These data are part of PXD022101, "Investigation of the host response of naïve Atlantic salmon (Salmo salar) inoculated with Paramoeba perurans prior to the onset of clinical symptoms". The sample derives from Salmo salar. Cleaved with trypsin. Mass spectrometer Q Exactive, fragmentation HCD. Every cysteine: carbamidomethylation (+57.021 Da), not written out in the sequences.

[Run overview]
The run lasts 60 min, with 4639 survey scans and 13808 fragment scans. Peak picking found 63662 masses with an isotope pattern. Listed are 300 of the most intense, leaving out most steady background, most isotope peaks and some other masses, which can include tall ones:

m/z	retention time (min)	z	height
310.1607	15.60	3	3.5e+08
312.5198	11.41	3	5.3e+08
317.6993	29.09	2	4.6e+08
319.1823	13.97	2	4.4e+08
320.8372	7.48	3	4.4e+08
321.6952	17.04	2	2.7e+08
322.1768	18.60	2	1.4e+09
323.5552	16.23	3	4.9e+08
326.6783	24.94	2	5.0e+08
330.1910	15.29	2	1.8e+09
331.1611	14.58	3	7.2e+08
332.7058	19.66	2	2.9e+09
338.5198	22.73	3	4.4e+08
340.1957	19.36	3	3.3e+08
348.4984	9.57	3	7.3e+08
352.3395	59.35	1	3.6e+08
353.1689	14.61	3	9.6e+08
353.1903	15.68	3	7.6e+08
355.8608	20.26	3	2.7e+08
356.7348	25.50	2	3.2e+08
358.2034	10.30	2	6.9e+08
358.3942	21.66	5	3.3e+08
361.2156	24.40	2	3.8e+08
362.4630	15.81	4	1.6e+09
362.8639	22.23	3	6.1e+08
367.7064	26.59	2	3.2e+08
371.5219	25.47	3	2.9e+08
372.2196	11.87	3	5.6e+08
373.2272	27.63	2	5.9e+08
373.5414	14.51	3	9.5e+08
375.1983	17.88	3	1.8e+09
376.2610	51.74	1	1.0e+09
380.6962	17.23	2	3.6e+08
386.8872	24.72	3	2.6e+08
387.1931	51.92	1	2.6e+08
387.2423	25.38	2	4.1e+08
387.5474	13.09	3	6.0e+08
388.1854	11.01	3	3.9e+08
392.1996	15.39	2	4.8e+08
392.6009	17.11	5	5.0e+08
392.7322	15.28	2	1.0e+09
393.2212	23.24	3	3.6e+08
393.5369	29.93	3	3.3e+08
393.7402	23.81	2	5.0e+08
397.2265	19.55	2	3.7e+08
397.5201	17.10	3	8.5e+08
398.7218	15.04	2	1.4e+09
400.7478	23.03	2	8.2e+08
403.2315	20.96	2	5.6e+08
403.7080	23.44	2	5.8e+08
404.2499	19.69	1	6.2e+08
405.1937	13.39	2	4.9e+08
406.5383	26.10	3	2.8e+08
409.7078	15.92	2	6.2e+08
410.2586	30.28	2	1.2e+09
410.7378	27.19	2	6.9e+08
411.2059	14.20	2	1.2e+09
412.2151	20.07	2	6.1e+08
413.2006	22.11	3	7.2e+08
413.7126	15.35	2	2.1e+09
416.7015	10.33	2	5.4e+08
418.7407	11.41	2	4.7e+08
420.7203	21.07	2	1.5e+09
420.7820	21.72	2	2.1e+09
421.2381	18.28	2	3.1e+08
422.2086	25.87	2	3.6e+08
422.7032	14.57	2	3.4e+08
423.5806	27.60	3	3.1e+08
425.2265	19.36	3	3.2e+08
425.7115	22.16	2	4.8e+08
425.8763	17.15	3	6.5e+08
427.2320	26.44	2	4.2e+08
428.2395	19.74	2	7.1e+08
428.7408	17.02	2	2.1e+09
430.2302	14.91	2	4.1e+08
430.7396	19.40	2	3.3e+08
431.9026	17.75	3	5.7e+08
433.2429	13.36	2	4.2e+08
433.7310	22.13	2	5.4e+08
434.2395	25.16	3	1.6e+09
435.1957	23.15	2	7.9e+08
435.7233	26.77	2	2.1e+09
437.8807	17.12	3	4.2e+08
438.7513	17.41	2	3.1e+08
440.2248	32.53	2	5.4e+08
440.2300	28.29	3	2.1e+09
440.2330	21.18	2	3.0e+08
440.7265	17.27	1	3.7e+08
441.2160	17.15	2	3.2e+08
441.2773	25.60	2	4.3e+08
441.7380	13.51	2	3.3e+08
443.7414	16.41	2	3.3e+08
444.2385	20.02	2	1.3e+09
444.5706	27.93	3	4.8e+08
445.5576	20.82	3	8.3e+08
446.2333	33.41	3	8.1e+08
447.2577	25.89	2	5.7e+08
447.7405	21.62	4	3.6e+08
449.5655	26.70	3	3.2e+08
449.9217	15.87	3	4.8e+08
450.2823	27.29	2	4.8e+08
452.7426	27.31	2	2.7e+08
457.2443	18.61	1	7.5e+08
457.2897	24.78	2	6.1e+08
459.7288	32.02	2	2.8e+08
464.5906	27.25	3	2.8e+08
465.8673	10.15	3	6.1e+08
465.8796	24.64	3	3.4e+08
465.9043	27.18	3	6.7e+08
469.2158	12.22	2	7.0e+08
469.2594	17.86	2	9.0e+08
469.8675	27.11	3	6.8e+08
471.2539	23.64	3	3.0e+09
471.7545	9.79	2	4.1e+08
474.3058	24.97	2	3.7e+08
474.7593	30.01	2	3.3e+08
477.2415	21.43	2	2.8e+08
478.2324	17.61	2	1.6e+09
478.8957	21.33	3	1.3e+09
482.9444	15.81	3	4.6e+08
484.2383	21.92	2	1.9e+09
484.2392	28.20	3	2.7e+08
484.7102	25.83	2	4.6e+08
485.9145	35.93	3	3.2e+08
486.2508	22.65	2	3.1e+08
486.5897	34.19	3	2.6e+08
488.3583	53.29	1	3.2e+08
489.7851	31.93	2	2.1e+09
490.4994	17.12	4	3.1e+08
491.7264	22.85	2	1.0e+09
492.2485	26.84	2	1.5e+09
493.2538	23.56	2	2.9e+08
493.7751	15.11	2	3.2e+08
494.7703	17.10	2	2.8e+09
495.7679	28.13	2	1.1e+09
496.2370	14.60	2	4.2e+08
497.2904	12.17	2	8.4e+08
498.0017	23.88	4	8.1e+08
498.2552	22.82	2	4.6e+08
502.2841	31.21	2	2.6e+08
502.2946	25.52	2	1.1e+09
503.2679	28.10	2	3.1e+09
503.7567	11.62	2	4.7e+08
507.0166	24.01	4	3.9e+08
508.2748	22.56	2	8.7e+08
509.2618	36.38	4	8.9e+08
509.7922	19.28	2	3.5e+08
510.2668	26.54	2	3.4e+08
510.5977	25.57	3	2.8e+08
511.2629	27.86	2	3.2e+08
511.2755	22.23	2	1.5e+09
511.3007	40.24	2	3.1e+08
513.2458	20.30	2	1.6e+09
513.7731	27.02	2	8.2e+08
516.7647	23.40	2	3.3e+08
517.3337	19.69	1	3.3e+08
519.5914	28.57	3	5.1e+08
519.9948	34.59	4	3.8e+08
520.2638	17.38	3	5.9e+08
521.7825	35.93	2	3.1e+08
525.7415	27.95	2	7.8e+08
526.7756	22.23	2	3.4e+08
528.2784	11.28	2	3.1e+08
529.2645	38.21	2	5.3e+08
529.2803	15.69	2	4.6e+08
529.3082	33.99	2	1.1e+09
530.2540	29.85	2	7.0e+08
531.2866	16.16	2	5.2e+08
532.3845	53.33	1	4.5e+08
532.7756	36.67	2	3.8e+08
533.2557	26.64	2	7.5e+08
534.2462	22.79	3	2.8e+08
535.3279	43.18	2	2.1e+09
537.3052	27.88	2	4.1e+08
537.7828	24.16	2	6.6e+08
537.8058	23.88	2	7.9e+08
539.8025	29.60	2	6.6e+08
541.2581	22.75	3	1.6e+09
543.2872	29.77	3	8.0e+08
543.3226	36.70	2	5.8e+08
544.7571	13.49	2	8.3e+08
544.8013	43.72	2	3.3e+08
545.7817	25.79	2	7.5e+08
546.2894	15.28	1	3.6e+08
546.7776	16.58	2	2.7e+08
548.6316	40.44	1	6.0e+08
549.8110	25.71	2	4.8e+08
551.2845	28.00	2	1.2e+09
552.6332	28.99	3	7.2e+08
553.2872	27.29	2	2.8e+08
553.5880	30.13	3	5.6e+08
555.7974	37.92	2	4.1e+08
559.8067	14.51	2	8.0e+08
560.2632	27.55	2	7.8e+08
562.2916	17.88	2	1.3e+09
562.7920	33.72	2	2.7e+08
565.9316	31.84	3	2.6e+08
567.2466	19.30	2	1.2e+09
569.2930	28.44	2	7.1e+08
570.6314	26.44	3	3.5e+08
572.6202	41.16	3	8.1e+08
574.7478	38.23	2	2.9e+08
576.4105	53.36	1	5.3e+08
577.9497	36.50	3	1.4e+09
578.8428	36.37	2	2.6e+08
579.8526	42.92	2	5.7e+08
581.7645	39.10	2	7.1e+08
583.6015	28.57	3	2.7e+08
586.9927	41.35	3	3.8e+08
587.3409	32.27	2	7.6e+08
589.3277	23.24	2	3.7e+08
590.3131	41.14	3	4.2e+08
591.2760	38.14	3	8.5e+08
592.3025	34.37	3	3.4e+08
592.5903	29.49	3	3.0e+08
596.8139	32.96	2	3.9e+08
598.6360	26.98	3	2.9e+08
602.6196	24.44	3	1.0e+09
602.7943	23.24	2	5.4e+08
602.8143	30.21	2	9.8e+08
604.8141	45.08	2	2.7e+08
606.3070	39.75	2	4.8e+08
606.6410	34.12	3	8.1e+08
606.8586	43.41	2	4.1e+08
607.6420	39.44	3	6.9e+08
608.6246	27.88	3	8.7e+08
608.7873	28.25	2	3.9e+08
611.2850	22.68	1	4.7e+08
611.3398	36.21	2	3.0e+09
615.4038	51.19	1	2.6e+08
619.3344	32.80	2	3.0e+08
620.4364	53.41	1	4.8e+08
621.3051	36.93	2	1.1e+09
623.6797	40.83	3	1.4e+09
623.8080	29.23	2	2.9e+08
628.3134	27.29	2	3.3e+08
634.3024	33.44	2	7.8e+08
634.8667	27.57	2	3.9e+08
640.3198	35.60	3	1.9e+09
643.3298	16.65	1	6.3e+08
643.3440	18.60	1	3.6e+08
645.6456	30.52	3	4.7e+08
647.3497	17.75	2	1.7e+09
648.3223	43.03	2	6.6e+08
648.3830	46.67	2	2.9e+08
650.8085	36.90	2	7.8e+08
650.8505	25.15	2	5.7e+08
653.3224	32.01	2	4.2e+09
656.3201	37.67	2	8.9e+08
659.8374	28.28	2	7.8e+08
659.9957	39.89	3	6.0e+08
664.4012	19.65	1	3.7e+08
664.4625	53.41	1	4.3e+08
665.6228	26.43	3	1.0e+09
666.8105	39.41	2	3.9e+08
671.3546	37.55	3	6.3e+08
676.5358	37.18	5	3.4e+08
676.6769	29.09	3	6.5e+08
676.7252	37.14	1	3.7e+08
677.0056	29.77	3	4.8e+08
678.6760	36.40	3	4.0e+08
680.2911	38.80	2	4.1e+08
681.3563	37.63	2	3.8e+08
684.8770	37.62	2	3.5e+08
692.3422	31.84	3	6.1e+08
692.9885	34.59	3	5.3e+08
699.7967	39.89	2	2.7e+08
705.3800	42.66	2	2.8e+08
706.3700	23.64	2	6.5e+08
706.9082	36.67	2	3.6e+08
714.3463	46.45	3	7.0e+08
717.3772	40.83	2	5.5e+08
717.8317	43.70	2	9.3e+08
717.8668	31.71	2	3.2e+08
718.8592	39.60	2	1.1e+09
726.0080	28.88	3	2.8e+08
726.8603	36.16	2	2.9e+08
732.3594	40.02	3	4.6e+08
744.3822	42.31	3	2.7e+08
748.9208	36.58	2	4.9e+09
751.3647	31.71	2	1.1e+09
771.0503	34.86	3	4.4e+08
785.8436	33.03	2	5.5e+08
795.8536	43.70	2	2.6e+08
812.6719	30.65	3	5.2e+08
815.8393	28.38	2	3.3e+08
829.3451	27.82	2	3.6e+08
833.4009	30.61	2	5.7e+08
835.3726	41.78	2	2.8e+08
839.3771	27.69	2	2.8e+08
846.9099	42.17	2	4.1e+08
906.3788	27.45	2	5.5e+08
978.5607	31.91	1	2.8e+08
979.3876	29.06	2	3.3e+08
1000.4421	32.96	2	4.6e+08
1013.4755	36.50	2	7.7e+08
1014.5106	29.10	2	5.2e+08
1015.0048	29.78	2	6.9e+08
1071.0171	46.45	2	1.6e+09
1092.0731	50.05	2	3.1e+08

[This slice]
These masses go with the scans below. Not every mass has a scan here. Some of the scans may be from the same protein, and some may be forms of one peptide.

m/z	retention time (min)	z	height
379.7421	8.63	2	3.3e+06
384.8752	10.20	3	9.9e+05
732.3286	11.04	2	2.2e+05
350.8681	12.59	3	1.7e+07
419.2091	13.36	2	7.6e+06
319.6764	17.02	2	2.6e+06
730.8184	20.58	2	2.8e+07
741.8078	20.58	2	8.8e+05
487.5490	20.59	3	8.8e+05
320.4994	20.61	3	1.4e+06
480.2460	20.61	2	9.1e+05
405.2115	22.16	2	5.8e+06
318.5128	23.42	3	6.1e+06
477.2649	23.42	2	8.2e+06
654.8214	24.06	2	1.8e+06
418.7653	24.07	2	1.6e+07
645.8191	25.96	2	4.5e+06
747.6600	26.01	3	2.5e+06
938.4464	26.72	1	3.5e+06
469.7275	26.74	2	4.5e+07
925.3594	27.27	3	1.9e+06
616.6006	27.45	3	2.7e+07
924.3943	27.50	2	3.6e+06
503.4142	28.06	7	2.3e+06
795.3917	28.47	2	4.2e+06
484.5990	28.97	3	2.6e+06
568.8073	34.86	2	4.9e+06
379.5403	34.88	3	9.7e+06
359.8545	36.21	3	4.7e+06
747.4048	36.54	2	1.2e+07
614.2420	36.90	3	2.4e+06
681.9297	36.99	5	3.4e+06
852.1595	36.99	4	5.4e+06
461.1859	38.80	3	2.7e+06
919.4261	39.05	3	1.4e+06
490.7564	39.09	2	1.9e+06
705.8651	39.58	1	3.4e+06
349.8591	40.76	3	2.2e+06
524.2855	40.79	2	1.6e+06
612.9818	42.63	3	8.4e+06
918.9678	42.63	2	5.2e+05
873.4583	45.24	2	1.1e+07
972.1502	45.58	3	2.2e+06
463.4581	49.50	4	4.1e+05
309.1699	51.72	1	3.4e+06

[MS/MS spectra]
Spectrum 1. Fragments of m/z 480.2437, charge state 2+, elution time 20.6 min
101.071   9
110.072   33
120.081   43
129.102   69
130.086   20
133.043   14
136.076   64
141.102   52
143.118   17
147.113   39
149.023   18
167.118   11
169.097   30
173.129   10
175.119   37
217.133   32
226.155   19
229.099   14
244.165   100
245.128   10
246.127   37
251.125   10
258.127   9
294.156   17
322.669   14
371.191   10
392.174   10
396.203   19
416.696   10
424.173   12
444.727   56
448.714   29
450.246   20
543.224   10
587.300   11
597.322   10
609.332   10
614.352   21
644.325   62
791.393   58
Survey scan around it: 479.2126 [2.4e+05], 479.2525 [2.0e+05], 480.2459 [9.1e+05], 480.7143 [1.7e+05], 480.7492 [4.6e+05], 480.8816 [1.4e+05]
Best hit: APFGHFQR
Certainty: 99%
Runners-up: none
Fragment matches:
- 101.07: immonium Q
- 110.07: immonium H
- 120.08: immonium F
- 141.10: a(2)+
- 169.10: b(2)+
- 175.12: y(1)+
- 217.13: PF-CO internal
- 245.13: PF internal
- 294.16: y(4)++
- 322.67: y(5)++
- 396.20: y(6)++
- 444.73: y(7)++
- 450.25: y(3)+
- 587.30: y(4)+
- 644.33: y(5)+
- 791.39: y(6)+

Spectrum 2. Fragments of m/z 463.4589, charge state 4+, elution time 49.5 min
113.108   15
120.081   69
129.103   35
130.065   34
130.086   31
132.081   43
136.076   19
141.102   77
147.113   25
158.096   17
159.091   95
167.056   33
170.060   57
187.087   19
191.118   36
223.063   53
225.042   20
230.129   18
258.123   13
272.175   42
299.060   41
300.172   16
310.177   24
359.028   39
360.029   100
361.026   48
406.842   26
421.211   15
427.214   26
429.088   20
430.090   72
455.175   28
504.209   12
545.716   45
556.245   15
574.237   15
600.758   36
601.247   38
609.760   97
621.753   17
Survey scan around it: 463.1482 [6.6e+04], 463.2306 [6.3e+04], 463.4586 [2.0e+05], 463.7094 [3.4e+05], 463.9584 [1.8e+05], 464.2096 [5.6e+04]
Best hit: IWAFDPNSGLCLEYK with a potassium ion in place of a proton (+37.956 Da); the site is not settled
Certainty: 40%
Runners-up: none
Fragment matches:
- 120.08: immonium F
- 129.10: y(1)-H2O+
- 130.09: y(1)-NH3+
- 136.08: immonium Y
- 147.11: y(1)+
- 159.09: immonium W
- 272.18: a(2)+
- 300.17: b(2)+
- 310.18: y(2)+
- 504.21: y(8)++
- 600.76: y(10)-H2O++
- 601.25: y(10)-NH3++
- 609.76: y(10)++

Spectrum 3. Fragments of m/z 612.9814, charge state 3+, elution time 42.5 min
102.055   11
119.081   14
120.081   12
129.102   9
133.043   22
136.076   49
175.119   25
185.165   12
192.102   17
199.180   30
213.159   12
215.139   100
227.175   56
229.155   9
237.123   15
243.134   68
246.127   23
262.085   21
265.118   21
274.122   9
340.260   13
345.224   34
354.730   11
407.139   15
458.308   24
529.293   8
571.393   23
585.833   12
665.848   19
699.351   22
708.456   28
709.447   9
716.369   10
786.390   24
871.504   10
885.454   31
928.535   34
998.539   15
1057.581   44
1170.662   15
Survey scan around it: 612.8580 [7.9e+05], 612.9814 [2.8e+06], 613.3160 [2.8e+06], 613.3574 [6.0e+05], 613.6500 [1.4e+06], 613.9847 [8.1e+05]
Best hit: IEYTCIEGYHLIGIR
Certainty: 99%
Runners-up: none
Fragment matches:
- 102.06: immonium E
- 133.04: immonium C(cam)
- 136.08: immonium Y
- 175.12: y(1)+
- 199.18: LI-CO internal
- 215.14: a(2)+
- 227.18: LI internal
- 237.12: YT-CO internal
- 243.13: b(2)+
- 246.13: CI-CO internal
- 262.09: TC internal
- 265.12: YT internal
- 274.12: CI internal
- 345.22: y(3)+
- 354.73: y(6)++
- 458.31: y(4)+
- 529.29: y(9)++
- 571.39: y(5)+
- 585.83: y(10)++
- 665.85: y(11)++
- 708.46: y(6)+
- 716.37: y(12)++
- 928.54: y(8)+
- 1057.58: y(9)+
- 1170.66: y(10)+

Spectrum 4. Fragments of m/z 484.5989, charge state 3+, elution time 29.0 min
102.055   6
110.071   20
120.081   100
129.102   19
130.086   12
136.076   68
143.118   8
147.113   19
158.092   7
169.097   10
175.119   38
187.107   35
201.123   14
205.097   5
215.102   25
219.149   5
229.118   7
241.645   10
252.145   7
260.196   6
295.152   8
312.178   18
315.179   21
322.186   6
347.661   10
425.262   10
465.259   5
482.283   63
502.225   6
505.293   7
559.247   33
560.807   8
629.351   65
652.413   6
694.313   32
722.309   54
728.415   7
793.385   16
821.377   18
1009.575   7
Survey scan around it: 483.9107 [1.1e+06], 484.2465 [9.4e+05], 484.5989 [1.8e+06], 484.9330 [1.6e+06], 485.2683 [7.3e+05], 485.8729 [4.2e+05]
Best hit: VDVEGGATAHIAALK
Certainty: 90%
Runners-up: none
Fragment matches:
- 102.06: immonium E
- 110.07: immonium H
- 129.10: y(1)-H2O+
- 130.09: y(1)-NH3+
- 147.11: y(1)+
- 187.11: a(2)+
- 215.10: b(2)+
- 260.20: y(2)+
- 505.29: y(11)++
- 560.81: y(12)-H2O++
- 652.41: y(6)+
- 1009.58: y(11)+
Probable second peptide in the scan: DRTEGYVFGLHR [z=3] - y(1)+ 175.12, y(2)+ 312.18, y(3)+ 425.26, y(4)+ 482.28, b(4)+ 502.23, b(5)+ 559.25, y(5)+ 629.35, b(6)+ 722.31, y(6)+ 728.42, b(7)+ 821.38

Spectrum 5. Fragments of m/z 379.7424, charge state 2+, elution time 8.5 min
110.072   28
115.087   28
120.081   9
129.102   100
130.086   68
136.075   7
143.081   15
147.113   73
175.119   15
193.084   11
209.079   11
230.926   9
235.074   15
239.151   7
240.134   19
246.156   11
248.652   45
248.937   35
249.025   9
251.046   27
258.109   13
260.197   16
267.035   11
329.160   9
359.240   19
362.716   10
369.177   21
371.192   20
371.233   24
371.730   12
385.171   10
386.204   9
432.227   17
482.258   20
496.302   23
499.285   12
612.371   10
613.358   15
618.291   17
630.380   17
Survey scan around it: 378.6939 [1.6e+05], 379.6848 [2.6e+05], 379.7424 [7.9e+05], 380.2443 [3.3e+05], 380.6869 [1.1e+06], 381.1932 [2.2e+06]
Best hit: KAEGLIK
Certainty: 85%
Runners-up: KDGVVIK, probability 10%
Fragment matches under the best match:
- 129.10: y(1)-H2O+
- 130.09: y(1)-NH3+
- 147.11: y(1)+
- 258.11: AEG internal
- 260.20: y(2)+
- 369.18: b(4)-NH3+
- 371.19: AEGL internal
- 371.23: precursor-NH3++
- 386.20: b(4)+
- 482.26: b(5)-NH3+
- 499.29: b(5)+
- 612.37: b(6)+
- 613.36: y(6)-NH3+
- 630.38: y(6)+

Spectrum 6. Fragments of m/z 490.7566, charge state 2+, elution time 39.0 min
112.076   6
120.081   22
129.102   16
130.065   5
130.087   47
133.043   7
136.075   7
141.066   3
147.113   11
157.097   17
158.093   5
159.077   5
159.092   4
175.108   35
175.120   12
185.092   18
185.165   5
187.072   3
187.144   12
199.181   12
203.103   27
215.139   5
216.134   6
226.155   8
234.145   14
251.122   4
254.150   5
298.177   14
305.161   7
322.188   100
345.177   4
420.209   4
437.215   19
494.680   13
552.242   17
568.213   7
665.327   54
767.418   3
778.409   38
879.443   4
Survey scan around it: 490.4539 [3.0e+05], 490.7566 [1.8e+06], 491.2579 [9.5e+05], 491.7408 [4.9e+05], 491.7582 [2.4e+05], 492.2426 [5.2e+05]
Best hit: TTILDDFR
Certainty: 99%
Runners-up: none
Fragment matches:
- 120.08: immonium F
- 158.09: y(1)-NH3+
- 175.11: a(2)+
- 175.12: y(1)+
- 185.09: b(2)-H2O+
- 187.14: TI-CO internal
- 203.10: b(2)+
- 215.14: TI internal
- 298.18: b(3)-H2O+
- 305.16: y(2)-NH3+
- 322.19: y(2)+
- 437.22: y(3)+
- 552.24: y(4)+
- 665.33: y(5)+
- 778.41: y(6)+

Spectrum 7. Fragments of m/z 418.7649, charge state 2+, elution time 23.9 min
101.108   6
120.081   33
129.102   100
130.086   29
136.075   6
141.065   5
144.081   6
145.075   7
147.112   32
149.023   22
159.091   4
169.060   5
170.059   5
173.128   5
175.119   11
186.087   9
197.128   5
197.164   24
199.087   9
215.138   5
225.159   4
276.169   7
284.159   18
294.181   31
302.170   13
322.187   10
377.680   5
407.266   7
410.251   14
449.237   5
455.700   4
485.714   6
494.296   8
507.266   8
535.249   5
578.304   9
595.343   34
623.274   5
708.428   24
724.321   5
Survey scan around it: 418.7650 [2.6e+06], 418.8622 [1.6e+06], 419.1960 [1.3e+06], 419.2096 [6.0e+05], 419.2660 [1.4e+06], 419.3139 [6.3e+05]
Best hit: KITSLFK
Certainty: 50%
Runners-up: KLTSLFK, probability 50%
Fragment matches under the best match:
- 101.11: a(1)+
- 120.08: immonium F
- 129.10: y(1)-H2O+
- 130.09: y(1)-NH3+
- 147.11: y(1)+
- 197.13: IT-H2O internal
- 215.14: IT internal
- 225.16: b(2)-NH3+
- 276.17: y(2)-H2O+
- 284.16: ITS-H2O internal
- 294.18: y(2)+
- 302.17: ITS internal
- 407.27: y(3)+
- 410.25: precursor-NH3++
- 449.24: TSLF internal
- 494.30: y(4)+
- 595.34: y(5)+
- 708.43: y(6)+

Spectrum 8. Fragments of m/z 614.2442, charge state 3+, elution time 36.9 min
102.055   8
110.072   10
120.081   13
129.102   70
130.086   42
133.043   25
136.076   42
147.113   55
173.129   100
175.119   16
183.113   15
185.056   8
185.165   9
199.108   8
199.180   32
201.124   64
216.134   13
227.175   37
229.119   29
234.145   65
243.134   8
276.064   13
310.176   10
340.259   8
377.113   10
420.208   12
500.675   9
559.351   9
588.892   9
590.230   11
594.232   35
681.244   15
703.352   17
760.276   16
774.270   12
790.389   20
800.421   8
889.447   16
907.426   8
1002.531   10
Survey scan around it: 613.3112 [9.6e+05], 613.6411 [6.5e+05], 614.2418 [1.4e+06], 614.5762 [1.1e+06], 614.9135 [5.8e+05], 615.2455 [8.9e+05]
Best hit: no confident match

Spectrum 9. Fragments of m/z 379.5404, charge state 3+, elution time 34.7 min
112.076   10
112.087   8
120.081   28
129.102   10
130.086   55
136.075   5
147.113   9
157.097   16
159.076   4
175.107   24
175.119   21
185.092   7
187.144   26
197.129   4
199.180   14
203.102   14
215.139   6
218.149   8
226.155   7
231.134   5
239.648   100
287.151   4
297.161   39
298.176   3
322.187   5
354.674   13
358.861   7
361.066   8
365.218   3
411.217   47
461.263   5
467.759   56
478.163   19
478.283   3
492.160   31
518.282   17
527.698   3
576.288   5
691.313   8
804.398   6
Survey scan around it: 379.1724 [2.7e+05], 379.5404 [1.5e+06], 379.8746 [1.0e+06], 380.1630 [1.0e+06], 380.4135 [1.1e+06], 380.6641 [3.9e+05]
Against scan 6, this peptide measures about 156.10 Da heavier. The peaks in common include scan 6's b(2)+ and y(1)+. Shifted by that mass: scan 6's y(2)+ to 478.28 (y(3)+ here).
Best hit: TTILDDFRR
Certainty: 99%
Runners-up: none
Fragment matches:
- 112.09: immonium R-NH3
- 120.08: immonium F
- 175.11: a(2)+
- 175.12: y(1)+
- 185.09: b(2)-H2O+
- 187.14: TI-CO internal
- 197.13: TI-H2O internal
- 203.10: b(2)+
- 215.14: TI internal
- 231.13: y(3)-NH3++
- 239.65: y(3)++
- 297.16: y(4)++
- 298.18: b(3)-H2O+
- 354.67: y(5)++
- 411.22: y(6)++
- 461.26: y(3)-NH3+
- 467.76: y(7)++
- 478.28: y(3)+
- 518.28: y(8)++
- 576.29: y(4)-NH3+
- 691.31: y(5)-NH3+
- 804.40: y(6)-NH3+

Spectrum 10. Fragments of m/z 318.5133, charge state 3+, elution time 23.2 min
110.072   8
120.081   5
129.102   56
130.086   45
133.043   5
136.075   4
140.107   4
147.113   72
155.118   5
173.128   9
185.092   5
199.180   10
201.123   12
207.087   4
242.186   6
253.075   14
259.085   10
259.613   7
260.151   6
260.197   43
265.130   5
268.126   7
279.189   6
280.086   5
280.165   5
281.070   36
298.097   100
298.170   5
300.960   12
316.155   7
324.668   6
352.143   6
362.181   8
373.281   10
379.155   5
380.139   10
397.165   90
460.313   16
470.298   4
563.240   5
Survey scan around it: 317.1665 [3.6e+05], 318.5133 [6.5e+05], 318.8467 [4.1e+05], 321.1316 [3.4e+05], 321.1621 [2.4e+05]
Best hit: CHVPSLLK
Certainty: 99%
Runners-up: none
Fragment matches:
- 110.07: immonium H
- 129.10: y(1)-H2O+
- 130.09: y(1)-NH3+
- 133.04: a(1)+
- 147.11: y(1)+
- 173.13: SL-CO internal
- 185.09: PS internal
- 201.12: SL internal
- 242.19: y(2)-H2O+
- 260.20: y(2)+
- 279.19: y(5)++
- 280.09: b(2)-H2O+
- 298.10: b(2)+
- 373.28: y(3)+
- 379.16: b(3)-H2O+
- 397.17: b(3)+
- 460.31: y(4)+
- 563.24: b(5)-H2O+

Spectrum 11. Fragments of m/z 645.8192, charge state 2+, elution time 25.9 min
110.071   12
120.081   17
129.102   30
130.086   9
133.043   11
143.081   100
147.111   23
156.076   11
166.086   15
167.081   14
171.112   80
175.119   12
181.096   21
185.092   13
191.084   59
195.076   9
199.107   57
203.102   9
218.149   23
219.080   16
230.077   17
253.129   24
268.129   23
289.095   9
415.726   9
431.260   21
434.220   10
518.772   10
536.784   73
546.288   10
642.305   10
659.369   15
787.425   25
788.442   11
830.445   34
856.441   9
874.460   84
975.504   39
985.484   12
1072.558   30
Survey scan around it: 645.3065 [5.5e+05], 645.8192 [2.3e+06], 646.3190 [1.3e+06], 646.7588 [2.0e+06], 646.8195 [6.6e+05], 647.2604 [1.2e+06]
Best hit: SMPTSGALDNVAK
Certainty: 99%
Runners-up: none
Fragment matches:
- 129.10: y(1)-H2O+
- 130.09: y(1)-NH3+
- 147.11: y(1)+
- 171.11: VA internal
- 181.10: PT-H2O internal
- 191.08: a(2)+
- 199.11: PT internal
- 218.15: y(2)+
- 219.08: b(2)+
- 230.08: DN internal
- 431.26: y(4)+
- 536.78: y(11)++
- 546.29: y(5)+
- 659.37: y(6)+
- 787.43: y(8)+
- 856.44: y(9)-H2O+
- 874.46: y(9)+
- 975.50: y(10)+
- 1072.56: y(11)+

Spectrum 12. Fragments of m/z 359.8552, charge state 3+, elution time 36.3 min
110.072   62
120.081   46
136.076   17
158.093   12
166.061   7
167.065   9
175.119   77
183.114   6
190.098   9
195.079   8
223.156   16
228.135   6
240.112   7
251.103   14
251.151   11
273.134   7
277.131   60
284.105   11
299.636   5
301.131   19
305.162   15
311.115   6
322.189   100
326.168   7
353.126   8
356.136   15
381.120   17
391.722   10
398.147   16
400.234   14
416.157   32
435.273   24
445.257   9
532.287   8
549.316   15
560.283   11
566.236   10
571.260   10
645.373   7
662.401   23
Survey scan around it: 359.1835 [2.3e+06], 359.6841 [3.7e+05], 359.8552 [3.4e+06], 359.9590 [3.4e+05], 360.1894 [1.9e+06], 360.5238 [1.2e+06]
Best hit: DYHINLFR
Certainty: 99%
Runners-up: none
Fragment matches:
- 110.07: immonium H
- 120.08: immonium F
- 136.08: immonium Y
- 158.09: y(1)-NH3+
- 175.12: y(1)+
- 223.16: HI-CO internal
- 228.14: IN internal
- 251.10: a(2)+
- 251.15: HI internal
- 273.13: YH-CO internal
- 301.13: YH internal
- 305.16: y(2)-NH3+
- 322.19: y(2)+
- 391.72: y(6)-NH3++
- 398.15: b(3)-H2O+
- 400.23: y(6)++
- 416.16: b(3)+
- 435.27: y(3)+
- 532.29: y(4)-NH3+
- 549.32: y(4)+
- 645.37: y(5)-NH3+
- 662.40: y(5)+

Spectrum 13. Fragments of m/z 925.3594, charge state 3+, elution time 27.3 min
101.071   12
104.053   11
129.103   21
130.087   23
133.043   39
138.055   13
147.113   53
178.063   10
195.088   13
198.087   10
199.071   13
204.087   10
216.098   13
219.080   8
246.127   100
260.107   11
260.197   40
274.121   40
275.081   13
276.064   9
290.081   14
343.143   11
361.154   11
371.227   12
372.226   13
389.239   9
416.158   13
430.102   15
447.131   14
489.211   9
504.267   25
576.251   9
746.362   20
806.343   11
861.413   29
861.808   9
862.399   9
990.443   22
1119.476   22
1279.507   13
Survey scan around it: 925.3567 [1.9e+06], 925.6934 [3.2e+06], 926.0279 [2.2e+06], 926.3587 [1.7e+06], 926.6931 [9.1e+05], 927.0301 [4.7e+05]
Best hit: CISQSMVCNGDQDCEEDNQDELK
Certainty: 99%
Runners-up: none
Fragment matches:
- 101.07: immonium Q
- 104.05: immonium M
- 129.10: y(1)-H2O+
- 130.09: y(1)-NH3+
- 133.04: a(1)+
- 147.11: y(1)+
- 198.09: SQ-H2O internal
- 216.10: SQ internal
- 219.08: SM internal
- 246.13: a(2)+
- 260.11: VC internal
- 260.20: y(2)+
- 274.12: b(2)+
- 275.08: CN internal
- 276.06: DC internal
- 290.08: CE internal
- 343.14: b(3)-H2O+
- 361.15: b(3)+
- 371.23: y(3)-H2O+
- 389.24: y(3)+
- 447.13: CNGD internal
- 489.21: b(4)+
- 504.27: y(4)+
- 576.25: b(5)+
- 746.36: y(6)+
- 806.34: b(7)+
- 990.44: y(8)+
- 1119.48: y(9)+
- 1279.51: y(10)+

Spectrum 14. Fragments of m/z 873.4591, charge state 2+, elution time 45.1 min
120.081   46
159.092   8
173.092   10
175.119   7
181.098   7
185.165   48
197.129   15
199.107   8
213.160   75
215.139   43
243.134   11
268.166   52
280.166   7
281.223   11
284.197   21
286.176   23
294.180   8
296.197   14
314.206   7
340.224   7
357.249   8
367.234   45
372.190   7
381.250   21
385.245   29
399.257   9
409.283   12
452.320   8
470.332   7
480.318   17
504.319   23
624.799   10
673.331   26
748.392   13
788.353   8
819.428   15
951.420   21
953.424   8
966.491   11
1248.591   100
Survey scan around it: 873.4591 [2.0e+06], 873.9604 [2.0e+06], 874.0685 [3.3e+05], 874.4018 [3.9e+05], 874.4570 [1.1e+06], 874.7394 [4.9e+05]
Best hit: VLATLPTVYDYATYR
Certainty: 99%
Runners-up: none
Fragment matches:
- 173.09: AT internal
- 175.12: y(1)+
- 181.10: PT-H2O internal
- 185.17: a(2)+
- 197.13: TL-H2O internal
- 199.11: PT internal
- 213.16: b(2)+
- 215.14: TL internal
- 268.17: LAT-H2O internal
- 284.20: b(3)+
- 286.18: LAT internal
- 357.25: a(4)+
- 367.23: b(4)-H2O+
- 385.25: b(4)+
- 399.26: LATL internal
- 480.32: b(5)-H2O+
- 624.80: y(10)++
- 673.33: y(5)+
- 788.35: y(6)+
- 951.42: y(7)+
- 1248.59: y(10)+

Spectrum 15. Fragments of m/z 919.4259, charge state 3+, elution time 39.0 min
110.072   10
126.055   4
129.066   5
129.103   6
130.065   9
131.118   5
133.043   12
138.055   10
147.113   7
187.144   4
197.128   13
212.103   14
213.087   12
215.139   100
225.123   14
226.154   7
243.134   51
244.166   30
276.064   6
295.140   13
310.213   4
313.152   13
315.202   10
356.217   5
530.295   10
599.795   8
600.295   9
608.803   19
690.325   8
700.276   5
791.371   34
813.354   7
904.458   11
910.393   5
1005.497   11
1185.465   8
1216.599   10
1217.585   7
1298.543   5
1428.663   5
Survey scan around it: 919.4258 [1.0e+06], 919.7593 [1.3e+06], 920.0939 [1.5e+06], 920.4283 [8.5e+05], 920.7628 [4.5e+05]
Best hit: EIICDSSLHWSPDPNTITCSQAPK
Certainty: 99%
Runners-up: none
Fragment matches:
- 110.07: immonium H
- 129.10: y(1)-H2O+
- 133.04: immonium C(cam)
- 147.11: y(1)+
- 212.10: PN internal
- 213.09: PD internal
- 215.14: a(2)+
- 225.12: b(2)-H2O+
- 226.15: y(2)-H2O+
- 243.13: b(2)+
- 244.17: y(2)+
- 276.06: CD internal
- 295.14: PNT-H2O internal
- 313.15: PNT internal
- 315.20: y(3)+
- 356.22: b(3)+
- 530.30: y(5)+
- 599.80: y(11)-H2O++
- 600.30: y(11)-NH3++
- 608.80: y(11)++
- 690.33: y(6)+
- 791.37: y(7)+
- 904.46: y(8)+
- 1005.50: y(9)+
- 1216.60: y(11)+

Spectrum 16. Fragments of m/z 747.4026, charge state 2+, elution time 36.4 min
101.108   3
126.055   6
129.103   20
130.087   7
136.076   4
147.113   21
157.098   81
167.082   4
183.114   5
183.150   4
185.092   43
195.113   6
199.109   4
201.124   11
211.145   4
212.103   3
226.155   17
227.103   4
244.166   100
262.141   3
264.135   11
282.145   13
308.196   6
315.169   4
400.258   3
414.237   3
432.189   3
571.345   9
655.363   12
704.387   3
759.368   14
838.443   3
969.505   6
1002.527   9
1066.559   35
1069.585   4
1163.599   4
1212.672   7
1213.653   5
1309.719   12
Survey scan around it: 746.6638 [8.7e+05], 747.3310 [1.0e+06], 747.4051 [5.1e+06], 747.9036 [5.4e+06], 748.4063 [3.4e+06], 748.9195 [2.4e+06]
Best hit: SPPPLPNGYVLDPK
Certainty: 90%
Runners-up: none
Fragment matches:
- 101.11: immonium K
- 129.10: y(1)-H2O+
- 130.09: y(1)-NH3+
- 136.08: immonium Y
- 147.11: y(1)+
- 157.10: a(2)+
- 167.08: b(2)-H2O+
- 183.15: PL-CO internal
- 185.09: b(2)+
- 195.11: PP internal
- 211.15: PL internal
- 212.10: PN internal
- 226.16: y(2)-H2O+
- 244.17: y(2)+
- 264.14: b(3)-H2O+
- 282.15: b(3)+
- 308.20: PPL internal
- 432.19: PNGY internal
- 571.35: y(5)+
- 655.36: y(12)++
- 1002.53: y(9)+
- 1212.67: y(11)+
- 1309.72: y(12)+

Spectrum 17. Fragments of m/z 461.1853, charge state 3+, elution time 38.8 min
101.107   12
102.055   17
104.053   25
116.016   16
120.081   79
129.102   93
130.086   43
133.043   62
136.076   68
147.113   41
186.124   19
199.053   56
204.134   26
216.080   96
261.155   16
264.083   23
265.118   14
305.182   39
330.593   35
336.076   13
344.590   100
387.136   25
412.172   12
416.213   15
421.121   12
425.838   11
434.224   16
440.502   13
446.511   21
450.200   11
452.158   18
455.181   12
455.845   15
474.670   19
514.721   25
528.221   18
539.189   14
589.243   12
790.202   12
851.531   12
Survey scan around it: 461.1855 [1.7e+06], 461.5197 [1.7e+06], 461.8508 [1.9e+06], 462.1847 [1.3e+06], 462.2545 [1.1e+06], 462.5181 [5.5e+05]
Best hit: not identified

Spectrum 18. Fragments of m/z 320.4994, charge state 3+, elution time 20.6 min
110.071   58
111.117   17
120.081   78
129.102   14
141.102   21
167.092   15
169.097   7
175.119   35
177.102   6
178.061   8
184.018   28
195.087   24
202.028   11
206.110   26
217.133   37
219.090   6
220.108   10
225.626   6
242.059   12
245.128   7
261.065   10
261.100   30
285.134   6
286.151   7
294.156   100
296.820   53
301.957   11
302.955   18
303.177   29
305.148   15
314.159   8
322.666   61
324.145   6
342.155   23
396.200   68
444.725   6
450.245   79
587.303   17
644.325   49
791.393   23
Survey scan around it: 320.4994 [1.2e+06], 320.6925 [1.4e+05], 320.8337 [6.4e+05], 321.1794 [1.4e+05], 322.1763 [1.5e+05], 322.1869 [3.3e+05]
The same neutral mass as scan 1, in a different charge state and at about the same time. Shared peaks include that scan's y(3)+, y(4)+, y(4)++, y(5)+, y(5)++, y(6)+, y(6)++ and y(7)++.
Best hit: APFGHFQR
Certainty: 99%
Runners-up: none
Fragment matches:
- 110.07: immonium H
- 120.08: immonium F
- 141.10: a(2)+
- 167.09: GH-CO internal
- 169.10: b(2)+
- 175.12: y(1)+
- 195.09: GH internal
- 217.13: PF-CO internal
- 225.63: y(3)++
- 245.13: PF internal
- 285.13: HF internal
- 286.15: y(2)-NH3+
- 294.16: y(4)++
- 296.82: y(7)+++
- 303.18: y(2)+
- 322.67: y(5)++
- 342.16: FGH internal
- 396.20: y(6)++
- 444.73: y(7)++
- 450.25: y(3)+
- 587.30: y(4)+
- 644.33: y(5)+
- 791.39: y(6)+

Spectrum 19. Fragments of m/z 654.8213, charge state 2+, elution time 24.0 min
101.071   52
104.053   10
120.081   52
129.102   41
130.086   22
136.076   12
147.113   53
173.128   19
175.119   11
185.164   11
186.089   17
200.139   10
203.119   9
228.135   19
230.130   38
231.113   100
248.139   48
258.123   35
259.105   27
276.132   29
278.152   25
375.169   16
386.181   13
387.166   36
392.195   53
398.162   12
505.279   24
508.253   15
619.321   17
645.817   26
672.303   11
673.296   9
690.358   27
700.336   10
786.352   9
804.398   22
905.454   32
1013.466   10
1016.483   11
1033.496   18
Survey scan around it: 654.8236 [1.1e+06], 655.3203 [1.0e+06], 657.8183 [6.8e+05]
Best hit: QFQTNANINMK
Certainty: 99%
Runners-up: none
Fragment matches:
- 101.07: a(1)+
- 104.05: immonium M
- 120.08: immonium F
- 129.10: y(1)-H2O+
- 130.09: y(1)-NH3+
- 147.11: y(1)+
- 200.14: NI-CO internal
- 228.14: NI internal
- 248.14: a(2)+
- 258.12: b(2)-H2O+
- 259.11: b(2)-NH3+
- 276.13: b(2)+
- 278.15: y(2)+
- 375.17: y(3)-NH3+
- 386.18: b(3)-H2O+
- 387.17: b(3)-NH3+
- 392.20: y(3)+
- 505.28: y(4)+
- 508.25: y(9)-H2O++
- 619.32: y(5)+
- 645.82: precursor-H2O++
- 672.30: b(6)-H2O+
- 673.30: b(6)-NH3+
- 690.36: y(6)+
- 786.35: b(7)-H2O+
- 804.40: y(7)+
- 905.45: y(8)+
- 1013.47: b(9)-H2O+
- 1016.48: y(9)-NH3+
- 1033.50: y(9)+

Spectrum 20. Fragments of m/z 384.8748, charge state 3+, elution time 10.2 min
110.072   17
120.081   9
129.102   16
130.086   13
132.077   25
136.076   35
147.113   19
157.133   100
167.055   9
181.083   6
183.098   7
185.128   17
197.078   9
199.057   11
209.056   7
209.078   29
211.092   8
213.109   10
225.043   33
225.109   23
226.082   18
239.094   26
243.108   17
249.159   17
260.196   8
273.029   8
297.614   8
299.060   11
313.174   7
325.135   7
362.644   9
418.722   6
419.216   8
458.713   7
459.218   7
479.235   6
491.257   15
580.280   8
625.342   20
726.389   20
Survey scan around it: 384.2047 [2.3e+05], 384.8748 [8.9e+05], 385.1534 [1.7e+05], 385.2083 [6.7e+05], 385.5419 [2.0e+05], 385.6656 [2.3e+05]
Best hit: ALNQTGGNHIK
Certainty: 99%
Runners-up: none
Fragment matches:
- 110.07: immonium H
- 129.10: y(1)-H2O+
- 130.09: y(1)-NH3+
- 147.11: y(1)+
- 157.13: a(2)+
- 185.13: b(2)+
- 260.20: y(2)+
- 313.17: y(6)++
- 418.72: y(8)-H2O++
- 419.22: y(8)-NH3++
- 625.34: y(6)+
- 726.39: y(7)+

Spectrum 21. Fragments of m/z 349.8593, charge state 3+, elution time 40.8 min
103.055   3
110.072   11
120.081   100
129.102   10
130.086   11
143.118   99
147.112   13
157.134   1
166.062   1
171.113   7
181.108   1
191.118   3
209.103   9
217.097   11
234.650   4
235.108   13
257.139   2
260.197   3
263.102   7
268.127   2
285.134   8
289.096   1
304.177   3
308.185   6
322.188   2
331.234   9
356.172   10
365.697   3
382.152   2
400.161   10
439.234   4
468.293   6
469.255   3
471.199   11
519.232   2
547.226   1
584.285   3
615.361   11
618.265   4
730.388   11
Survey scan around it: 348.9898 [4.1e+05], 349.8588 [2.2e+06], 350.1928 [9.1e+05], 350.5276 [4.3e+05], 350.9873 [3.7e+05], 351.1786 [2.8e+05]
Best hit: GIFDFHALK
Certainty: 99%
Runners-up: none
Fragment matches:
- 110.07: immonium H
- 120.08: immonium F
- 129.10: y(1)-H2O+
- 130.09: y(1)-NH3+
- 143.12: a(2)+
- 147.11: y(1)+
- 171.11: b(2)+
- 181.11: HA-CO internal
- 209.10: HA internal
- 234.65: y(4)++
- 235.11: FD-CO internal
- 257.14: FH-CO internal
- 260.20: y(2)+
- 263.10: FD internal
- 285.13: FH internal
- 308.19: y(5)++
- 322.19: HAL internal
- 331.23: y(3)+
- 356.17: FHA internal
- 365.70: y(6)++
- 400.16: DFH internal
- 439.23: y(7)++
- 468.29: y(4)+
- 469.26: FHAL internal
- 471.20: DFHA internal
- 547.23: FDFH internal
- 615.36: y(5)+
- 730.39: y(6)+

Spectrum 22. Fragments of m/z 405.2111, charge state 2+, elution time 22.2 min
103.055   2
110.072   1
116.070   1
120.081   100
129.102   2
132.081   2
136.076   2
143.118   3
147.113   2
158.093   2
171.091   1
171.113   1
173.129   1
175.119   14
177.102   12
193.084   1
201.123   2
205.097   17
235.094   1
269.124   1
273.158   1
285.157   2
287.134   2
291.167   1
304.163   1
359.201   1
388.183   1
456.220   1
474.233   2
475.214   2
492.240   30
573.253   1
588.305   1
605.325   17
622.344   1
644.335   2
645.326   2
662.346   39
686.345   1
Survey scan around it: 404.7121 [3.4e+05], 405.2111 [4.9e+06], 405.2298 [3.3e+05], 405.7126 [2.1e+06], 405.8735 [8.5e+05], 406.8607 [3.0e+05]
Best hit: FGLSTER
Certainty: 99%
Runners-up: none
Fragment matches:
- 120.08: immonium F
- 143.12: GL-CO internal
- 158.09: y(1)-NH3+
- 171.11: GL internal
- 173.13: LS-CO internal
- 175.12: y(1)+
- 177.10: a(2)+
- 201.12: LS internal
- 205.10: b(2)+
- 287.13: y(2)-NH3+
- 304.16: y(2)+
- 388.18: y(3)-NH3+
- 474.23: y(4)-H2O+
- 475.21: y(4)-NH3+
- 492.24: y(4)+
- 605.33: y(5)+
- 644.34: y(6)-H2O+
- 645.33: y(6)-NH3+
- 662.35: y(6)+

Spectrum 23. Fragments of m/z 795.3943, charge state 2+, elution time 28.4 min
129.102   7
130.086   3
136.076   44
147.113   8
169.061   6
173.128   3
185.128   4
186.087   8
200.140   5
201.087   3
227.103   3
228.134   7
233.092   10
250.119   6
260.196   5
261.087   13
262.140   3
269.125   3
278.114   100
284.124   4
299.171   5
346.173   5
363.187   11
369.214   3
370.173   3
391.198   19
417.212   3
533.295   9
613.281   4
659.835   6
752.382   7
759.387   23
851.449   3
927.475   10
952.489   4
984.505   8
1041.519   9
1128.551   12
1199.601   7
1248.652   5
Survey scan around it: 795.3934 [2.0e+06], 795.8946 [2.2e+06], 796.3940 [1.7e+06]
Best hit: YNIASGGPAPEGITDK
Certainty: 99%
Runners-up: none
Fragment matches:
- 129.10: y(1)-H2O+
- 130.09: y(1)-NH3+
- 136.08: immonium Y
- 147.11: y(1)+
- 185.13: IA internal
- 200.14: NI-CO internal
- 227.10: PE internal
- 228.13: NI internal
- 250.12: a(2)+
- 261.09: b(2)-NH3+
- 262.14: y(2)+
- 278.11: b(2)+
- 284.12: PEG internal
- 299.17: NIA internal
- 363.19: y(3)+
- 391.20: b(3)+
- 533.30: y(5)+
- 613.28: PEGITD internal
- 759.39: y(7)+
- 927.48: y(9)+
- 984.51: y(10)+
- 1041.52: y(11)+
- 1128.55: y(12)+
- 1199.60: y(13)+

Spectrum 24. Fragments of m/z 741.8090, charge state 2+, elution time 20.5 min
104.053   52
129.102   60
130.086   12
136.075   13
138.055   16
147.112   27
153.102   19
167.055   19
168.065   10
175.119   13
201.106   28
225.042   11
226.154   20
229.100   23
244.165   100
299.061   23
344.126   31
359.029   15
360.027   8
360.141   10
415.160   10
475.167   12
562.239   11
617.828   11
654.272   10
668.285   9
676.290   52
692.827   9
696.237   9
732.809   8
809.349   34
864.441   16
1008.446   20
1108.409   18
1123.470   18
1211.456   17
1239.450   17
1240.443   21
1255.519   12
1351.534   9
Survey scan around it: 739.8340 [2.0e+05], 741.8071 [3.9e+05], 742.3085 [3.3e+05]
Best hit: unknown

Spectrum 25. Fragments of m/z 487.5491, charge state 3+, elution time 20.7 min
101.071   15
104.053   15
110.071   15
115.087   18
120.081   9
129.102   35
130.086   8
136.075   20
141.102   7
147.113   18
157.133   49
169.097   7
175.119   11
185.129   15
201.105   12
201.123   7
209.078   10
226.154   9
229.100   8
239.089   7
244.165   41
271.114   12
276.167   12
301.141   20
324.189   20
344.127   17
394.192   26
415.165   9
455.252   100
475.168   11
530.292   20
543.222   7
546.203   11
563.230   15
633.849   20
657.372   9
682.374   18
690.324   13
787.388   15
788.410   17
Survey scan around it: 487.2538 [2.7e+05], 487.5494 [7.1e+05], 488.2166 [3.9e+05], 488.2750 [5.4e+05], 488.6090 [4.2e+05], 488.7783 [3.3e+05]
Best hit: MPMDAQPCTGQPK
Certainty: 99%
Runners-up: none
Fragment matches:
- 101.07: immonium Q
- 104.05: immonium M
- 129.10: y(1)-H2O+
- 130.09: y(1)-NH3+
- 147.11: y(1)+
- 201.11: a(2)+
- 226.15: y(2)-H2O+
- 229.10: b(2)+
- 244.17: y(2)+
- 344.13: PMD internal
- 394.19: y(7)++
- 415.17: PMDA internal
- 475.17: b(4)+
- 530.29: y(5)+
- 543.22: PMDAQ internal
- 546.20: b(5)+
- 690.32: y(6)+

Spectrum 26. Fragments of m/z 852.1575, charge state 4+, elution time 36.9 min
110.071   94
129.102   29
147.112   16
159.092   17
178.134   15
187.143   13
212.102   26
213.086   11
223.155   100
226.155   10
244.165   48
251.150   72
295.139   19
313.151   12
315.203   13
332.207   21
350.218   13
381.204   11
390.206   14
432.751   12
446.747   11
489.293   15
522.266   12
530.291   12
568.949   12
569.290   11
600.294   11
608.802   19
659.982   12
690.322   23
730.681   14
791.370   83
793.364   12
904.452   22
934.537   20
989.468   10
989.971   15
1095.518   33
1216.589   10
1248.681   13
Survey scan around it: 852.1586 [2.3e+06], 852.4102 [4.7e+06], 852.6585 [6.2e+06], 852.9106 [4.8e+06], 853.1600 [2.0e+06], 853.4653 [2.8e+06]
Relative to scan 15, the neutral mass is about 649.35 Da heavier. Recurring here: that scan's y(2)+, y(3)+, y(5)+, y(6)+, y(7)+, y(8)+, y(11)+ and y(11)++.
Best hit: HIVGDKEIICDSSLHWSPDPNTITCSQAPK
Certainty: 99%
Runners-up: none
Fragment matches:
- 110.07: immonium H
- 129.10: y(1)-H2O+
- 147.11: y(1)+
- 159.09: immonium W
- 212.10: PN internal
- 213.09: PD internal
- 223.16: a(2)+
- 226.16: y(2)-H2O+
- 244.17: y(2)+
- 251.15: b(2)+
- 295.14: PNT-H2O internal
- 313.15: PNT internal
- 315.20: y(3)+
- 332.21: b(3)-H2O+
- 350.22: b(3)+
- 390.21: b(7)++
- 446.75: b(8)++
- 522.27: b(5)+
- 530.29: y(5)+
- 568.95: b(15)+++
- 600.29: y(11)-NH3++
- 608.80: y(11)++
- 659.98: b(17)+++
- 690.32: y(6)+
- 730.68: b(19)+++
- 791.37: y(7)+
- 904.45: y(8)+
- 989.47: b(17)++
- 989.97: b(17)++ isotope
- 1095.52: b(19)++
- 1216.59: y(11)+

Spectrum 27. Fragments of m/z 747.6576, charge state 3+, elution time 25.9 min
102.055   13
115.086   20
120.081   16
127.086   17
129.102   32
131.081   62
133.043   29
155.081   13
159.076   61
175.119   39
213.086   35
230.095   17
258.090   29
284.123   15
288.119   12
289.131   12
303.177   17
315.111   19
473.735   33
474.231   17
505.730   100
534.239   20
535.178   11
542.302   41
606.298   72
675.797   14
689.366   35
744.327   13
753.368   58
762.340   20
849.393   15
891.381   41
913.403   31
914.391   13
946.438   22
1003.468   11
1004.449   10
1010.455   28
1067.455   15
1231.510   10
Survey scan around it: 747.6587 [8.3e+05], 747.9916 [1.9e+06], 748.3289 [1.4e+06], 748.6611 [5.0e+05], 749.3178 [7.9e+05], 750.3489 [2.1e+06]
Best hit: SAESCKVEPDAGPCFGM[Oxidation]VQR
Certainty: 90%
Runners-up: none
Fragment matches:
- 102.06: immonium E
- 120.08: immonium F
- 127.09: GP-CO internal
- 131.08: a(2)+
- 133.04: immonium C(cam)
- 155.08: GP internal
- 159.08: b(2)+
- 175.12: y(1)+
- 213.09: PD internal
- 230.10: PC-CO internal
- 258.09: PC internal
- 284.12: PDA internal
- 288.12: b(3)+
- 289.13: CK internal
- 303.18: y(2)+
- 315.11: GPC internal
- 505.73: y(8)++
- 534.24: y(9)++
- 535.18: b(5)+
- 542.30: y(5)-CH4SO+
- 606.30: y(5)+
- 675.80: y(12)++
- 689.37: y(6)-CH4SO+
- 744.33: b(7)-H2O+
- 753.37: y(6)+
- 762.34: b(7)+
- 891.38: b(8)+
- 913.40: y(7)+
- 1003.47: y(9)-CH4SO+
- 1010.46: y(8)+
- 1231.51: b(12)+

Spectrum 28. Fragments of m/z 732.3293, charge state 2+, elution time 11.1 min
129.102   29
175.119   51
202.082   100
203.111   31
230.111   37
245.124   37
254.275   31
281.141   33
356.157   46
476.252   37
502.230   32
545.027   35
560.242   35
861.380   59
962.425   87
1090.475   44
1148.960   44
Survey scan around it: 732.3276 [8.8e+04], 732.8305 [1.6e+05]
Best hit: SGGATQTQPCETAR
Certainty: 85%
Runners-up: none
Fragment matches:
- 175.12: y(1)+
- 202.08: b(3)+
- 356.16: b(5)-H2O+
- 476.25: y(4)+
- 502.23: b(6)+
- 861.38: y(7)+
- 962.43: y(8)+
- 1090.48: y(9)+

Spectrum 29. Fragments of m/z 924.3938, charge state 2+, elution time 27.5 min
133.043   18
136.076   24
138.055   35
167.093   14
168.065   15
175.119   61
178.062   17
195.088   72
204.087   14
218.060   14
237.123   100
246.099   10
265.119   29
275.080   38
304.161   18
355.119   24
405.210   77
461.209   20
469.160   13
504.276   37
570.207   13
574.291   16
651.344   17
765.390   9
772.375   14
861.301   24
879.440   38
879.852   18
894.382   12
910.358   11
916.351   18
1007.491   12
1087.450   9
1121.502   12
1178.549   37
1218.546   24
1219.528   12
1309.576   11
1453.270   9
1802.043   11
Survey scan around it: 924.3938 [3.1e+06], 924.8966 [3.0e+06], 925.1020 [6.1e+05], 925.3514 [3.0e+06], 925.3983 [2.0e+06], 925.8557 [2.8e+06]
Best hit: TYGGCMGNQNNFVTER
Certainty: 99%
Runners-up: none
Fragment matches:
- 133.04: immonium C(cam)
- 136.08: immonium Y
- 175.12: y(1)+
- 218.06: GC internal
- 237.12: a(2)+
- 265.12: b(2)+
- 275.08: GGC internal
- 304.16: y(2)+
- 405.21: y(3)+
- 504.28: y(4)+
- 651.34: y(5)+
- 765.39: y(6)+
- 879.44: y(7)+
- 1007.49: y(8)+
- 1178.55: y(10)+
- 1309.58: y(11)+

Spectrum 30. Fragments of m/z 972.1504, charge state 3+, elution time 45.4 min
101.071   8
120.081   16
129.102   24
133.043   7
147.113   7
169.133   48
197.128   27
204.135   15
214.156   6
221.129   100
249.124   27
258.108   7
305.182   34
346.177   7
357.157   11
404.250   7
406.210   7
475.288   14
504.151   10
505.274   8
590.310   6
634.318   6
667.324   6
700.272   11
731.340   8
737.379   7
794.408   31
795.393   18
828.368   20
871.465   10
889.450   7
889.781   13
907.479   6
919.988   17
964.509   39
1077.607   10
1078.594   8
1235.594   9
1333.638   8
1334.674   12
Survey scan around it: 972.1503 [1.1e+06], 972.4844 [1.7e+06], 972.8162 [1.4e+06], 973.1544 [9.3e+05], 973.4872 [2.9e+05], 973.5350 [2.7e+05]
Best hit: TFPVCNNDKPPPNVEQLGLGFDAVTGK
Certainty: 99%
Runners-up: none
Fragment matches:
- 101.07: immonium Q
- 120.08: immonium F
- 129.10: y(1)-H2O+
- 133.04: immonium C(cam)
- 147.11: y(1)+
- 169.13: PV-CO internal
- 197.13: PV internal
- 204.14: y(2)+
- 221.13: a(2)+
- 249.12: b(2)+
- 258.11: EQ internal
- 305.18: y(3)+
- 346.18: b(3)+
- 357.16: PVC internal
- 404.25: y(4)+
- 406.21: PPPN internal
- 475.29: y(5)+
- 504.15: CNND internal
- 505.27: PPPNV internal
- 590.31: y(6)+
- 634.32: PPPNVE internal
- 700.27: PVCNND internal
- 737.38: y(7)+
- 794.41: y(8)+
- 871.47: y(17)++
- 889.45: y(25)+++
- 889.78: y(25)+++ isotope
- 907.48: y(9)+
- 919.99: y(18)++
- 964.51: y(10)+
- 1077.61: y(11)+
- 1235.59: y(23)++
- 1334.67: y(13)+

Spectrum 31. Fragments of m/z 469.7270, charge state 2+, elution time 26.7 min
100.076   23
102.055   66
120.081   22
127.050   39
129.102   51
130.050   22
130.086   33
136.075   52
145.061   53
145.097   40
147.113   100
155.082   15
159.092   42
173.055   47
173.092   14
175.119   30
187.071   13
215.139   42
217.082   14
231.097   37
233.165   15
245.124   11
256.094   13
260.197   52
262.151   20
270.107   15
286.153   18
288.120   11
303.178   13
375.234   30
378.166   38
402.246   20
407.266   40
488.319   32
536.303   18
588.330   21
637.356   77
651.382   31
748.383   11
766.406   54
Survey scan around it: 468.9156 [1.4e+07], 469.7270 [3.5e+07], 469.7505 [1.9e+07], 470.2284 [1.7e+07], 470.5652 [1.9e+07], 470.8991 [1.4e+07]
Best hit: DGETEFLK
Certainty: 99%
Runners-up: none
Fragment matches:
- 102.06: immonium E
- 120.08: immonium F
- 129.10: y(1)-H2O+
- 130.09: y(1)-NH3+
- 145.06: a(2)+
- 147.11: y(1)+
- 173.06: b(2)+
- 260.20: y(2)+
- 378.17: TEF internal
- 407.27: y(3)+
- 536.30: y(4)+
- 637.36: y(5)+
- 748.38: y(6)-H2O+
Probable second peptide in the scan: ATDYLLSR [z=2] - b(2)+ 173.09, y(1)+ 175.12, y(2)+ 262.15, b(3)+ 288.12, y(3)+ 375.23, y(4)+ 488.32, y(5)+ 651.38, y(6)+ 766.41

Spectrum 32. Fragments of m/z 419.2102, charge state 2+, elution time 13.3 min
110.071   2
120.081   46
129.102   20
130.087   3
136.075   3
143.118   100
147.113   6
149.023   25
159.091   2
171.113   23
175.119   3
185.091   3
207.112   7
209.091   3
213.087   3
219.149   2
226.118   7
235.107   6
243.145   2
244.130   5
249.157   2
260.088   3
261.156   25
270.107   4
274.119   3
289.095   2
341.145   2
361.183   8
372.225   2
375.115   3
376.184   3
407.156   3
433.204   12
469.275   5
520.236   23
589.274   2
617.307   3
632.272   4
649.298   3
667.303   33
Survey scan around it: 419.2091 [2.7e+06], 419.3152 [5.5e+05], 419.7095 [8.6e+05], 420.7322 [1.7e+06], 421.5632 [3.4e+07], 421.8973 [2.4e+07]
Best hit: AVFSGDNK
Certainty: 99%
Runners-up: none
Fragment matches:
- 120.08: immonium F
- 129.10: y(1)-H2O+
- 130.09: y(1)-NH3+
- 143.12: a(2)+
- 147.11: y(1)+
- 171.11: b(2)+
- 207.11: FS-CO internal
- 235.11: FS internal
- 243.15: y(2)-H2O+
- 244.13: y(2)-NH3+
- 260.09: SGD internal
- 261.16: y(2)+
- 376.18: y(3)+
- 407.16: FSGD internal
- 433.20: y(4)+
- 520.24: y(5)+
- 649.30: y(6)-H2O+
- 667.30: y(6)+

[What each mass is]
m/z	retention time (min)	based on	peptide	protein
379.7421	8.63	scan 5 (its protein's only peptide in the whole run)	KAEGLIK	Zinc finger protein RFP (A0A1S3RFI5) (rests on one peptide)
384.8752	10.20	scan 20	ALNQTGGNHIK	Filamin-A isoform X1 (A0A1S3LGS3)
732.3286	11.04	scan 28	SGGATQTQPCETAR	CO7
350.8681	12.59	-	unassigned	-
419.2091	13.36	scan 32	AVFSGDNK	CO7
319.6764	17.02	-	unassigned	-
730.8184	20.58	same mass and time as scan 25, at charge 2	MPMDAQPCTGQPK	AMBP
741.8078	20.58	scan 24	unassigned	-
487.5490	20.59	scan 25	MPMDAQPCTGQPK	AMBP
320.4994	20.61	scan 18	APFGHFQR	ly97.3
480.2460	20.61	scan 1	APFGHFQR	ly97.3
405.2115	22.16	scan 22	FGLSTER	GSTA
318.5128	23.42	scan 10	CHVPSLLK	CO7
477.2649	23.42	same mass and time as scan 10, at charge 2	CHVPSLLK	CO7
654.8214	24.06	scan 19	QFQTNANINMK	ly97.3
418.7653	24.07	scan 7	KITSLFK (I or L uncertain)	C3/C5 convertase (A0A1S3LZP4)
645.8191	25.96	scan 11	SMPTSGALDNVAK	pgm1
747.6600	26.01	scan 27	SAESCKVEPDAGPCFGM[Oxidation]VQR	AMBP
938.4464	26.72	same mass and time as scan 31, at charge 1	DGETEFLK	AMBP
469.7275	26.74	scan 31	DGETEFLK	AMBP
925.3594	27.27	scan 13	CISQSMVCNGDQDCEEDNQDELK	CO7
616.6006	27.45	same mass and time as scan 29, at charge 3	TYGGCMGNQNNFVTER	AMBP
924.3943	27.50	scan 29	TYGGCMGNQNNFVTER	AMBP
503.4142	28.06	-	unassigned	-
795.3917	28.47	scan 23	YNIASGGPAPEGITDK	pgm1
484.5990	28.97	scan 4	VDVEGGATAHIAALK	CO7
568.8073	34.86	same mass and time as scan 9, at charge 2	TTILDDFRR	AMBP
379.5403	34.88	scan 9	TTILDDFRR	AMBP
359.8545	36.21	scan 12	DYHINLFR	C3/C5 convertase (A0A1S3LZP4)
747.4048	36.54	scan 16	SPPPLPNGYVLDPK	CO7
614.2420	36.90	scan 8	unassigned	-
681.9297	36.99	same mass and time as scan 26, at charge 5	HIVGDKEIICDSSLHWSPDPNTITCSQAPK	CO7
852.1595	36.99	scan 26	HIVGDKEIICDSSLHWSPDPNTITCSQAPK	CO7
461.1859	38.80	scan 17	unassigned	-
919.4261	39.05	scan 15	EIICDSSLHWSPDPNTITCSQAPK	CO7
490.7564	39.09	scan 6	TTILDDFR	AMBP
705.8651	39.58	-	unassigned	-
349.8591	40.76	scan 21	GIFDFHALK	pgm1
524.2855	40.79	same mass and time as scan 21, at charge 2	GIFDFHALK	pgm1
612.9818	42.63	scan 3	IEYTCIEGYHLIGIR	CO7
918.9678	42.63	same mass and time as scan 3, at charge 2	IEYTCIEGYHLIGIR	CO7
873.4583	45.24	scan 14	VLATLPTVYDYATYR	CO7
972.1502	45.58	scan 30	TFPVCNNDKPPPNVEQLGLGFDAVTGK	CO7
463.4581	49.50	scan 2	IWAFDPNSGLCLEYK + a potassium ion in place of a proton (+37.956 Da) (site open) (only a guess)	AMBP, if the peptide is right
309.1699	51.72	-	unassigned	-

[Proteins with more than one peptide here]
- Scans 1, 18 and 19: 2 peptides of CD59 glycoprotein (ly97.3, A0A1S3QTX5). These scans cover residues 56-63 and 72-82 of its 92 residues.
- Scans 3, 4, 10, 13, 14, 15, 16, 26, 28, 30 and 32: 11 peptides of Complement component C7 (CO7, B5X0R1). These scans cover residues 67-80, 99-121, 127-153, 170-177, 273-287, 372-386, 571-584, 593-607, 629-636 and 662-691 of its 845 residues.
- Scans 6, 9, 25, 27, 29 and 31: 6 peptides of Protein AMBP (AMBP, B5XD04). These scans cover residues 158-166, 233-252, 266-281, 295-307 and 348-355 of its 357 residues. Scan 2 may belong here too.
- Scans 7 and 12: 2 peptides of C3/C5 convertase (LOC106569366, A0A1S3LZP4). These scans cover residues 441-447 and 721-728 of its 753 residues.
- Scans 11, 21 and 23: 3 peptides of Phosphoglucomutase-1 (pgm1, B5DG72). These scans cover residues 131-146, 200-208 and 333-345 of its 561 residues.